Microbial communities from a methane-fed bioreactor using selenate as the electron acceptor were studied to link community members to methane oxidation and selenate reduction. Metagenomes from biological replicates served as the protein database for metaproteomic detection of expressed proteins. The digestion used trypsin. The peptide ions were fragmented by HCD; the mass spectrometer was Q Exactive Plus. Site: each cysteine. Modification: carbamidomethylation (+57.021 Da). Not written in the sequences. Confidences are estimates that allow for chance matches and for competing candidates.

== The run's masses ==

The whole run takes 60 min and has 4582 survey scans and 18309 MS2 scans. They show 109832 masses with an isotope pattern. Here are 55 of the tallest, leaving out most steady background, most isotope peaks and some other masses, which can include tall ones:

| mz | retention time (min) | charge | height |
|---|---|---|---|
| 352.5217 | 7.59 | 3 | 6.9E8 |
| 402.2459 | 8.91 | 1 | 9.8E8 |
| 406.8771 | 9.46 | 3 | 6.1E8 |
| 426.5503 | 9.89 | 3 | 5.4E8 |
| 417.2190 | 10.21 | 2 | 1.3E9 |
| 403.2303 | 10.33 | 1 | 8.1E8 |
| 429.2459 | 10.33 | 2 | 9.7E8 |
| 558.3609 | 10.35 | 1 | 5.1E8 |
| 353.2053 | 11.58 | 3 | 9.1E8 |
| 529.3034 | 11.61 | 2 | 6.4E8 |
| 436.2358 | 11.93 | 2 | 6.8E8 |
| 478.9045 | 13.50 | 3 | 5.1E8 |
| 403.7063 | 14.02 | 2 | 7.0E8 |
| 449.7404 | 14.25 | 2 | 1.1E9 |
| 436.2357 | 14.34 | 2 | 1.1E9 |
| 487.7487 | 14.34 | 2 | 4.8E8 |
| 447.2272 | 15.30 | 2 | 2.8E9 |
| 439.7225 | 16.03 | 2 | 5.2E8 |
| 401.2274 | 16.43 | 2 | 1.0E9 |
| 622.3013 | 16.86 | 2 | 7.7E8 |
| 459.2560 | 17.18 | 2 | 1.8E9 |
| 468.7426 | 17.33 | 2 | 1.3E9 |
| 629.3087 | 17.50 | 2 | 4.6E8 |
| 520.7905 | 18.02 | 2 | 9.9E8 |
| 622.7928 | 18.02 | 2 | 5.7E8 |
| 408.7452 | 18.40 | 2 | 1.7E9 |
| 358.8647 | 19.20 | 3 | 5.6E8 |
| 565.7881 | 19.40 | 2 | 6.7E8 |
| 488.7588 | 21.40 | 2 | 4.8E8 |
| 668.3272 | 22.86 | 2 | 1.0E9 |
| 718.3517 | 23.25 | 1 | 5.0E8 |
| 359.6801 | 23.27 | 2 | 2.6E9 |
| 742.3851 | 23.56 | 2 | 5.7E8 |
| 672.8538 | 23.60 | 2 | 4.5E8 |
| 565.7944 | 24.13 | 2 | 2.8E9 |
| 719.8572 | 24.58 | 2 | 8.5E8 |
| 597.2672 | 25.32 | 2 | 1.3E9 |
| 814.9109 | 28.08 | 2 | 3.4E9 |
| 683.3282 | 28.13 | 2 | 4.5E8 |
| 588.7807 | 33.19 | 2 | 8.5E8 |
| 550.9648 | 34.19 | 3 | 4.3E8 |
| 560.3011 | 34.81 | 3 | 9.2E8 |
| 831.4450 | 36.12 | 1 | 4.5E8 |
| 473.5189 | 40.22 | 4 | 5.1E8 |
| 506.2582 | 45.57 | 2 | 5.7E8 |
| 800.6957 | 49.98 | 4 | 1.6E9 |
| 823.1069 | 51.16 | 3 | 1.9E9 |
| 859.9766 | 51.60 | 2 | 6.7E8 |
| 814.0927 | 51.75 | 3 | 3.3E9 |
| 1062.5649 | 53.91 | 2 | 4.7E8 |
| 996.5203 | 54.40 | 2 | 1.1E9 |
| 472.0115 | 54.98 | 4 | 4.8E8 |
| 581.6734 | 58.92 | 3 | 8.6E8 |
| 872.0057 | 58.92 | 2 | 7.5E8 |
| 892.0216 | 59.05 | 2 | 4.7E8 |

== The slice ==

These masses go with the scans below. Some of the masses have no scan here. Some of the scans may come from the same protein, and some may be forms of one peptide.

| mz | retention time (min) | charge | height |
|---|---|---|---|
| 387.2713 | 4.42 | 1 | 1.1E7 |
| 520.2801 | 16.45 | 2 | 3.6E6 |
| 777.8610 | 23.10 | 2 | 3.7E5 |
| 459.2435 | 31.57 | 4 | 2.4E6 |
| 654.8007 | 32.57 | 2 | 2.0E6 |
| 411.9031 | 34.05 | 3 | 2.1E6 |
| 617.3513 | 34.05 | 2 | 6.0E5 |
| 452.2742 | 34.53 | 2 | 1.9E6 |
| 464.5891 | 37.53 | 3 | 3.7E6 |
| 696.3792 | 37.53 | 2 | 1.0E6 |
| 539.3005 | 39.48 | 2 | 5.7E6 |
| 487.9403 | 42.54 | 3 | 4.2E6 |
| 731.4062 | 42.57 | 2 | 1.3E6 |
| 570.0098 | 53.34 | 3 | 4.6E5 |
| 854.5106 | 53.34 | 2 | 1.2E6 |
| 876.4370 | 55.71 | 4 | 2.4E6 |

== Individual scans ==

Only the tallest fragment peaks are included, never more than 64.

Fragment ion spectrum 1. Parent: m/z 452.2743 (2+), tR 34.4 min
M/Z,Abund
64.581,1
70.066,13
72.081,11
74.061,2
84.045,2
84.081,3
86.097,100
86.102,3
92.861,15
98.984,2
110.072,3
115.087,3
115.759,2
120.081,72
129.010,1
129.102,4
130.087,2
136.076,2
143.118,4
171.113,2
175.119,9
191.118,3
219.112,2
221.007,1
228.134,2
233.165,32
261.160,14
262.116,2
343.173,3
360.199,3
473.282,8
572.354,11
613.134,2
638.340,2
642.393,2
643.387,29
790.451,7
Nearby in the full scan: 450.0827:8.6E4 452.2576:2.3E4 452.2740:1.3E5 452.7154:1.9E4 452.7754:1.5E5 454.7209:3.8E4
Annotation: immonium V at 72.081; immonium L/I at 86.097; immonium F at 120.081; int AV-CO at 143.118; int AV at 171.113; y1 at 175.119; int FA-CO at 191.118; int FA at 219.112; int LN at 228.134; a2 at 233.165; b2 at 261.160; y3-NH3 at 343.173; y3 at 360.199; y4 at 473.282; y5 at 572.354; y6 at 643.387; y7 at 790.451
Candidate: LFAVLNAR (almost certain)
Protein: Protein translocase subunit SecA (secA, A0A3G8M881, Methylocystis rosea)

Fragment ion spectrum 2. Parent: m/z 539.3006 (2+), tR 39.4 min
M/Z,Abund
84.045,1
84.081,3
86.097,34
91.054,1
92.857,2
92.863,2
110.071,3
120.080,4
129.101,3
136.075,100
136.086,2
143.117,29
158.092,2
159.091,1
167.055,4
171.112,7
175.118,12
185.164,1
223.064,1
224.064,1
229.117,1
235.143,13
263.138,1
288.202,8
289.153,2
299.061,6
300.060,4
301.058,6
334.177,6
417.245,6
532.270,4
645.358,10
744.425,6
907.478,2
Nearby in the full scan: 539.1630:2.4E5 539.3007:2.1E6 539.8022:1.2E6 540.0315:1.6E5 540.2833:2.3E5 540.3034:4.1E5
Annotation: immonium E-H2O at 84.045; immonium L/I at 86.097; immonium Y at 136.075; a2 at 143.117; y1-NH3 at 158.092; b2 at 171.112; y1 at 175.118; int ID at 229.117; int YV-CO at 235.143; int YV at 263.138; y2 at 288.202; b3 at 334.177; y3 at 417.245; y4 at 532.270; y5 at 645.358; y6 at 744.425; y7 at 907.478
Candidate: GLYVIDEIR (almost certain)
Protein: Copper-binding protein (EHO51_18715, A0A3G8MDG1, Methylocystis rosea)

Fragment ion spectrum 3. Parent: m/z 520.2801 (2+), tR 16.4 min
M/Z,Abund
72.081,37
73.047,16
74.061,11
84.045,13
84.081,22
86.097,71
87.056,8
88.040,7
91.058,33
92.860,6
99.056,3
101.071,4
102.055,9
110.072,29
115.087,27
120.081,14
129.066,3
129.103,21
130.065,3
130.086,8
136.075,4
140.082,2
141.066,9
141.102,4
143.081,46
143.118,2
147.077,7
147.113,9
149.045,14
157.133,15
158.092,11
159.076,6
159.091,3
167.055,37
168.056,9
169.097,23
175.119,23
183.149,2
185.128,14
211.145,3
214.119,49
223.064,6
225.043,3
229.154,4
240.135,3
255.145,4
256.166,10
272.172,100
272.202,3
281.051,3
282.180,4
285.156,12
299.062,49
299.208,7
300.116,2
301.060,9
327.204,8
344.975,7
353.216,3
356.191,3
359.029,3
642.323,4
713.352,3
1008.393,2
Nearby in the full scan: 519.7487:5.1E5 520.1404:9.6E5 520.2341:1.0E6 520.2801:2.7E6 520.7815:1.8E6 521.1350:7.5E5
Annotation: immonium L/I at 86.097; immonium D at 88.040; a2 at 115.087; b2 at 143.081; y1-NH3 at 158.092; y1 at 175.119; b3 at 214.119; int AAP at 240.135; y2-NH3 at 255.145; int AAL at 256.166; y2 at 272.172; a4 at 299.208; b4 at 327.204; int LAAP at 353.216; y6 at 642.323; y7 at 713.352
Candidate: AAALAAPSDPR (almost certain)
Protein: Alpha-2-macroglobulin (LMG27198_31420, A0A9W6GWH2, Methylocystis echinoides)

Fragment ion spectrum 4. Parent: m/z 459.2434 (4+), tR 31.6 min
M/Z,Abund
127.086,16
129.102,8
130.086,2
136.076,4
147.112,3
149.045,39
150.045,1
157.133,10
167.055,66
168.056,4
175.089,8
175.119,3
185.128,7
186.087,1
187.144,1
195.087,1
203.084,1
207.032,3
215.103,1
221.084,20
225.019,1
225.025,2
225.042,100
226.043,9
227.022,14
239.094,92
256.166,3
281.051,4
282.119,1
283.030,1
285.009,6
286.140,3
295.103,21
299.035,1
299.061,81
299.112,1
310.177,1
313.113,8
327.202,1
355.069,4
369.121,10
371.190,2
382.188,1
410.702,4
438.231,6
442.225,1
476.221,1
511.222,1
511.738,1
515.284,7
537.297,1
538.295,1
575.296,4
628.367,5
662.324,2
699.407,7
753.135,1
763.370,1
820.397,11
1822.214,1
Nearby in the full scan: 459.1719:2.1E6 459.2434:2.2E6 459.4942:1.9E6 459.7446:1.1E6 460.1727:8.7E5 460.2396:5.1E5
Annotation: y1-H2O at 129.102; y1-NH3 at 130.086; immonium Y at 136.076; y1 at 147.112; y2 at 310.177; y7²⁺ at 382.188; y8²⁺ at 410.702; y4 at 438.231; y9²⁺ at 476.221; y10²⁺ at 511.738; b5 at 515.284; y5 at 575.296; b6 at 628.367; y6 at 662.324; b7 at 699.407; y7 at 763.370; y8 at 820.397
Candidate: TKVDALAIAMGTSHGAYK (highly likely)
Protein: Fructose-1,6-bisphosphate aldolase (F7D13_06815, A0ABX6EH90, Methylocystis rosea)

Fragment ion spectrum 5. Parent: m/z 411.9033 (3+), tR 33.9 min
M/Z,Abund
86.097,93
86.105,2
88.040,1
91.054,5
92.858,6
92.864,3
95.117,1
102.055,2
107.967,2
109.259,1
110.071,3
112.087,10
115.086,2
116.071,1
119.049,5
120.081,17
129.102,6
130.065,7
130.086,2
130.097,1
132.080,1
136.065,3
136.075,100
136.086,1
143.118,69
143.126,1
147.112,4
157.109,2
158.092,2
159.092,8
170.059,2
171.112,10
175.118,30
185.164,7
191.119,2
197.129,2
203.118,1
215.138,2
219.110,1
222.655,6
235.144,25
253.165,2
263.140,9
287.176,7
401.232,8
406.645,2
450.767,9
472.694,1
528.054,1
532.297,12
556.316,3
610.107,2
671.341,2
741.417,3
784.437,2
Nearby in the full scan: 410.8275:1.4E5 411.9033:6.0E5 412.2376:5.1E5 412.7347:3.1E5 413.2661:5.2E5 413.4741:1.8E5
Annotation: immonium L/I at 86.097; immonium D at 88.040; immonium E at 102.055; immonium R-NH3 at 112.087; immonium Y at 136.075; a2 at 143.118; y1-H2O at 157.109; y1-NH3 at 158.092; b2 at 171.112; y1 at 175.118; y3²⁺ at 222.655; int YV-CO at 235.144; int YV at 263.140; y4²⁺ at 287.176; y6²⁺ at 401.232; y7²⁺ at 450.767; y8²⁺ at 532.297; y4-NH3 at 556.316; y5-NH3 at 671.341
Candidate: GLYVIDEIRR (highly likely)
Protein: Copper-binding protein (EHO51_18715, A0A3G8MDG1, Methylocystis rosea)

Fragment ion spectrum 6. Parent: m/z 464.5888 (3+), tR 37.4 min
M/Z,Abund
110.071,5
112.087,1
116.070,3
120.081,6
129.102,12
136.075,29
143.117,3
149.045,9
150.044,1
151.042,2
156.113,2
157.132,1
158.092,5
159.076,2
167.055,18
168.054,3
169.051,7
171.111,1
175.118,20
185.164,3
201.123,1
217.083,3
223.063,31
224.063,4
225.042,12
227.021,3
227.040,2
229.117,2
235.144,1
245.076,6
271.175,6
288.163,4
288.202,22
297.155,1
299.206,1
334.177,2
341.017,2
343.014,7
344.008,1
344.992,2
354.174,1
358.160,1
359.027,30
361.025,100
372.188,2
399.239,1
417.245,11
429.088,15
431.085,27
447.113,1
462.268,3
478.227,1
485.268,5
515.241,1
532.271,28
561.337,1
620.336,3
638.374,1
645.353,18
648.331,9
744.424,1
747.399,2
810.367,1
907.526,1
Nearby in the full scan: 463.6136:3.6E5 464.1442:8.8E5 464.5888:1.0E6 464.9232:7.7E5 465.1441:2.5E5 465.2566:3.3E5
Against scan 2, this peptide measures about 314.16 Da heavier. The peaks in common include scan 2's y1, y2, y3, y4, y5 and y6. Moved by the same mass: scan 2's b2 to 485.268 (b5 here), b3 to 648.331 (b6 here).
Annotation: immonium R-NH3 at 112.087; immonium Y at 136.075; y1-NH3 at 158.092; a2 at 159.076; y1 at 175.118; y2-NH3 at 271.175; y2 at 288.202; b3-H2O at 297.155; int KGL at 299.206; int GLY at 334.177; b4-H2O at 354.174; int IDE at 358.160; b4 at 372.188; y3-H2O at 399.239; y3 at 417.245; int KGLY at 462.268; b5 at 485.268; y4-NH3 at 515.241; y4 at 532.271; a6 at 620.336; y5 at 645.353; b6 at 648.331; y6 at 744.424; b7 at 747.399
Candidate: DAKGLYVIDEIR (almost certain)
Protein: Copper-binding protein (EHO51_18715, A0A3G8MDG1, Methylocystis rosea)

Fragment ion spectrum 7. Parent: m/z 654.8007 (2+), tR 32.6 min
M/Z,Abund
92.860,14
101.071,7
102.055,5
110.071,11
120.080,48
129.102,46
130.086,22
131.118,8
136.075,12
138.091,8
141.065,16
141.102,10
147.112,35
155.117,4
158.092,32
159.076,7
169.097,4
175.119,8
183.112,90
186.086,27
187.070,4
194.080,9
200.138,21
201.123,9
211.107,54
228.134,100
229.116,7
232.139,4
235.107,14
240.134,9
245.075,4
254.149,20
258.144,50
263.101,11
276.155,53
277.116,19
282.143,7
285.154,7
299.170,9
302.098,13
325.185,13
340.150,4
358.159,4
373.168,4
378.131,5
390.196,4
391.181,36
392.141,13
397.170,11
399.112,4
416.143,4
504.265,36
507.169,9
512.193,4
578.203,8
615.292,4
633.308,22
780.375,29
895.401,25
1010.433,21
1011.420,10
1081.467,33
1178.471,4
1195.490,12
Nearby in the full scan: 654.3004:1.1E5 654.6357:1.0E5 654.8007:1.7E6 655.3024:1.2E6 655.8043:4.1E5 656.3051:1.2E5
Annotation: immonium E at 102.055; immonium F at 120.080; y1-H2O at 129.102; y1-NH3 at 130.086; y1 at 147.112; int NA-CO at 158.092; int AD-CO at 159.076; int NA at 186.086; int AD at 187.070; a2 at 200.138; int LD-CO at 201.123; b2-NH3 at 211.107; b2 at 228.134; int LD at 229.116; int DF-CO at 235.107; int DE at 245.075; y2-H2O at 258.144; int DF at 263.101; y2 at 276.155; int FE at 277.116; b3-NH3 at 282.143; b3 at 299.170; int ADD at 302.098; int ELD-H2O at 340.150; int ELD at 358.159; y3-H2O at 373.168; int DDF at 378.131; y3 at 391.181; int DFE at 392.141; b4-NH3 at 397.170; int NADD at 416.143; y4 at 504.265; int DDFE at 507.169; b5-NH3 at 512.193; y5-H2O at 615.292; y5 at 633.308; y6 at 780.375; y7 at 895.401; y8 at 1010.433; y9 at 1081.467; y10-NH3 at 1178.471
Candidate: LNADDFELDEK (almost certain)
Protein: Protein translocase subunit SecA (secA, A0A3G8M881, Methylocystis rosea)

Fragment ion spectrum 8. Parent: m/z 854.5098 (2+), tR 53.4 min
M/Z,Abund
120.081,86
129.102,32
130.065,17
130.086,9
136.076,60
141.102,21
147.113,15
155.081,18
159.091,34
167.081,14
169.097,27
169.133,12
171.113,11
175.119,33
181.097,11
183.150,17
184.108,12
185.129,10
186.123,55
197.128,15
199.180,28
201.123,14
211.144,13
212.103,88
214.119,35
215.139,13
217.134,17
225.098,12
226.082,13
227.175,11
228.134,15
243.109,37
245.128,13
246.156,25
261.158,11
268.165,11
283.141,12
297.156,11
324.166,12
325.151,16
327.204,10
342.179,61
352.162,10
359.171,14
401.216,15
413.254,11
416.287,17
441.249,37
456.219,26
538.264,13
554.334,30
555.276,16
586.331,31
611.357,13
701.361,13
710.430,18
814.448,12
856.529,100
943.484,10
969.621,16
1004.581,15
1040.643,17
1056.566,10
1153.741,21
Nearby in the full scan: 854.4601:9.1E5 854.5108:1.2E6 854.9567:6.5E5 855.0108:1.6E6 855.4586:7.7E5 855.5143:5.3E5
Annotation: immonium F at 120.081; y1-H2O at 129.102; y1-NH3 at 130.086; y1 at 147.113; a2 at 186.123; b2 at 214.119; b3-H2O at 324.166; b3-NH3 at 325.151; int NVI at 327.204; b3 at 342.179; y4 at 416.287; int VQNV at 441.249; b4 at 456.219; b5-NH3 at 538.264; int PPFVL at 554.334; int PPFVLG at 611.357; y8 at 856.529; y9 at 969.621; y10 at 1040.643; y11 at 1153.741
Candidate: NVQNVIALPPFVLGVK (almost certain)
Protein: Alpha-2-macroglobulin (LMG27198_31420, A0A9W6GWH2, Methylocystis echinoides)

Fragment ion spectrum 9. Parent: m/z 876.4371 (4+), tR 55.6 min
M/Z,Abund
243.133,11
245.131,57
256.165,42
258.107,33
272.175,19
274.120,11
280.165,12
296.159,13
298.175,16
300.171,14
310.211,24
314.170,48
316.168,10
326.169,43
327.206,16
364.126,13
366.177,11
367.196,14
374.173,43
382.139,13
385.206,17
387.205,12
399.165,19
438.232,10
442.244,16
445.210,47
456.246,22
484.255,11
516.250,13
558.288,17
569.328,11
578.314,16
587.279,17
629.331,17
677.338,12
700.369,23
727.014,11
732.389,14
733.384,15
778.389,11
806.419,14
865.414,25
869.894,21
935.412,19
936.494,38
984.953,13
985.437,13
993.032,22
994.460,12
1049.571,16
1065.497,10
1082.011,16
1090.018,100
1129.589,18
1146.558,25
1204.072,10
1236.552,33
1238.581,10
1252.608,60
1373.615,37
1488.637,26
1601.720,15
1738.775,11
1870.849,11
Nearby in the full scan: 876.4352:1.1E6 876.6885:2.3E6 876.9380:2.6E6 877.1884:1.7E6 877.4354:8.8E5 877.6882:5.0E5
Annotation: int IE at 243.133; b2 at 245.131; int ALA at 256.165; int IW-CO at 272.175; int IEA-H2O at 296.159; int IW at 300.171; int PLV at 310.211; int IEA at 314.170; int PDI at 326.169; int HLD at 366.177; b3 at 374.173; int EALA at 385.206; int WPD at 399.165; int AAIW at 442.244; b4 at 445.210; y10-H2O²⁺ at 516.250; b5 at 558.288; int PLVMH at 578.314; b6 at 629.331; y6 at 677.338; b7 at 700.369; y20³⁺ at 727.014; y7 at 778.389; y16²⁺ at 869.894; y17²⁺ at 935.412; y18²⁺ at 984.953; y20²⁺ at 1090.018; y21²⁺ at 1146.558; y22²⁺ at 1204.072; y23²⁺ at 1252.608; y13 at 1373.615; y14 at 1488.637; y15 at 1601.720; y16 at 1738.775
Candidate: MIEALAAIWPDIPLVMHLDH[+15.9949]GNAEATCASAIR (almost certain)
Protein: Fructose-1,6-bisphosphate aldolase (F7D13_06815, A0ABX6EH90, Methylocystis rosea)

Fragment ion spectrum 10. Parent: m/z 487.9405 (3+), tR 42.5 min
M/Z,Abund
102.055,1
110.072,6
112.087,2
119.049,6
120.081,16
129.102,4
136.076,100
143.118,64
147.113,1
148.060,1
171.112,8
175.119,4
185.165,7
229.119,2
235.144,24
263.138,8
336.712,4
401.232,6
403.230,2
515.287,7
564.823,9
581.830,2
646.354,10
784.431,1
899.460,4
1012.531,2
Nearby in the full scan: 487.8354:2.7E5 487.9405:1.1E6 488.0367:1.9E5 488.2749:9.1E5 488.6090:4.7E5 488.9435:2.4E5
Compared with scan 5, the neutral mass is about 228.11 Da heavier. Shared peaks include scan 5's b2. Moved by the same mass, divided by the ion's charge: that scan's y1 to 403.230 (y3 here), y3²⁺ to 336.712 (y5²⁺ here), y4²⁺ to 401.232 (y6²⁺ here), y6²⁺ to 515.287 (y8²⁺ here), y7²⁺ to 564.823 (y9²⁺ here).
Annotation: immonium E at 102.055; immonium R-NH3 at 112.087; immonium Y at 136.076; a2 at 143.118; y1 at 148.060; b2 at 171.112; y2-H2O at 229.119; int YV-CO at 235.144; int YV at 263.138; y5²⁺ at 336.712; y6²⁺ at 401.232; y3 at 403.230; y8²⁺ at 515.287; y9²⁺ at 564.823; y10²⁺ at 646.354; y6-NH3 at 784.431; y7-NH3 at 899.460
Candidate: GLYVIDEIRRVE (almost certain)
Protein: Copper-binding protein (EHO51_18715, A0A3G8MDG1, Methylocystis rosea)

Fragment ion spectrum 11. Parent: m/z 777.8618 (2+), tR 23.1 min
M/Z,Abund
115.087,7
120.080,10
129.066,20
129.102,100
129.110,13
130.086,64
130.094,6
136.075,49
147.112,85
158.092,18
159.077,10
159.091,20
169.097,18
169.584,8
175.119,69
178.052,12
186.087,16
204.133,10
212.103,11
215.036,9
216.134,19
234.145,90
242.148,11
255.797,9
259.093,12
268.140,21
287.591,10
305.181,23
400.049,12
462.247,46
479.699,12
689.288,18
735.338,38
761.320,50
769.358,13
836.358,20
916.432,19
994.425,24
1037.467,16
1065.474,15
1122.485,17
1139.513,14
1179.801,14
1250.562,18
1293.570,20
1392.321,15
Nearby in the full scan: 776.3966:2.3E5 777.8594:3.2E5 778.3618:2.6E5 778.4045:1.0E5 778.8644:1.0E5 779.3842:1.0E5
Annotation: immonium F at 120.080; int AG at 129.066; y1-H2O at 129.102; y1-NH3 at 130.086; immonium Y at 136.075; y1 at 147.112; int GQ-CO at 158.092; int GT at 159.077; int GQ at 186.087; y2-H2O at 216.134; y2 at 234.145; int EE at 259.093; b2 at 268.140; y3 at 305.181; b5 at 689.288; precursor-NH3²⁺ at 769.358; b6 at 836.358; b8 at 994.425; a9 at 1037.467; b9 at 1065.474; b10 at 1122.485
Candidate: [-17.0265]-QRYEEFGTAGQASK (almost certain)
Protein: Fructose-1,6-bisphosphate aldolase (F7D13_06815, A0ABX6EH90, Methylocystis rosea)

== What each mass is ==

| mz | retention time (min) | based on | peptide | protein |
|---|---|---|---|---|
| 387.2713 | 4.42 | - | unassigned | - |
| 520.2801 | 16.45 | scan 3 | AAALAAPSDPR | Alpha-2-macroglobulin (A0A9W6GWH2) |
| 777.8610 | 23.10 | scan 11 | [-17.0265]-QRYEEFGTAGQASK | Fructose-1,6-bisphosphate aldolase (A0ABX6EH90) |
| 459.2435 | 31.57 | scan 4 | TKVDALAIAMGTSHGAYK | Fructose-1,6-bisphosphate aldolase (A0ABX6EH90) |
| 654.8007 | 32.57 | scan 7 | LNADDFELDEK | secA |
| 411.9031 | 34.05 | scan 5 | GLYVIDEIRR | Copper-binding protein (A0A3G8MDG1) |
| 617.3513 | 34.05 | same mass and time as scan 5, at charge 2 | GLYVIDEIRR | Copper-binding protein (A0A3G8MDG1) |
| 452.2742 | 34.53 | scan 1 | LFAVLNAR | secA |
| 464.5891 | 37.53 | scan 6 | DAKGLYVIDEIR | Copper-binding protein (A0A3G8MDG1) |
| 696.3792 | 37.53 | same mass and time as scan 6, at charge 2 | DAKGLYVIDEIR | Copper-binding protein (A0A3G8MDG1) |
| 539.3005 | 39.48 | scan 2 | GLYVIDEIR | Copper-binding protein (A0A3G8MDG1) |
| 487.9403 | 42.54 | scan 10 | GLYVIDEIRRVE | Copper-binding protein (A0A3G8MDG1) |
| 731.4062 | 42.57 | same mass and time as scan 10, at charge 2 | GLYVIDEIRRVE | Copper-binding protein (A0A3G8MDG1) |
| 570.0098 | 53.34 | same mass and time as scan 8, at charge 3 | NVQNVIALPPFVLGVK | Alpha-2-macroglobulin (A0A9W6GWH2) |
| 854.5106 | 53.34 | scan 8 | NVQNVIALPPFVLGVK | Alpha-2-macroglobulin (A0A9W6GWH2) |
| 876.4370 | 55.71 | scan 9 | MIEALAAIWPDIPLVMHLDH[+15.9949]GNAEATCASAIR | Fructose-1,6-bisphosphate aldolase (A0ABX6EH90) |

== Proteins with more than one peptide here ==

- Scans 1 and 7: 2 peptides of Protein translocase subunit SecA (secA, A0A3G8M881, Methylocystis rosea). These scans cover residues 246-256 and 487-494 of its 940 residues.
- Scans 2, 5, 6 and 10: 4 peptides of Copper-binding protein (EHO51_18715, A0A3G8MDG1, Methylocystis rosea). These scans cover residues 106-120 of its 120 residues.
- Scans 3 and 8: 2 peptides of Alpha-2-macroglobulin (LMG27198_31420, A0A9W6GWH2, Methylocystis echinoides). These scans cover residues 887-902 and 1675-1685 of its 1940 residues.
- Scans 4, 9 and 11: 3 peptides of Fructose-1,6-bisphosphate aldolase (F7D13_06815, A0ABX6EH90, Methylocystis rosea). These scans cover residues 65-96, 185-202 and 318-331 of its 360 residues.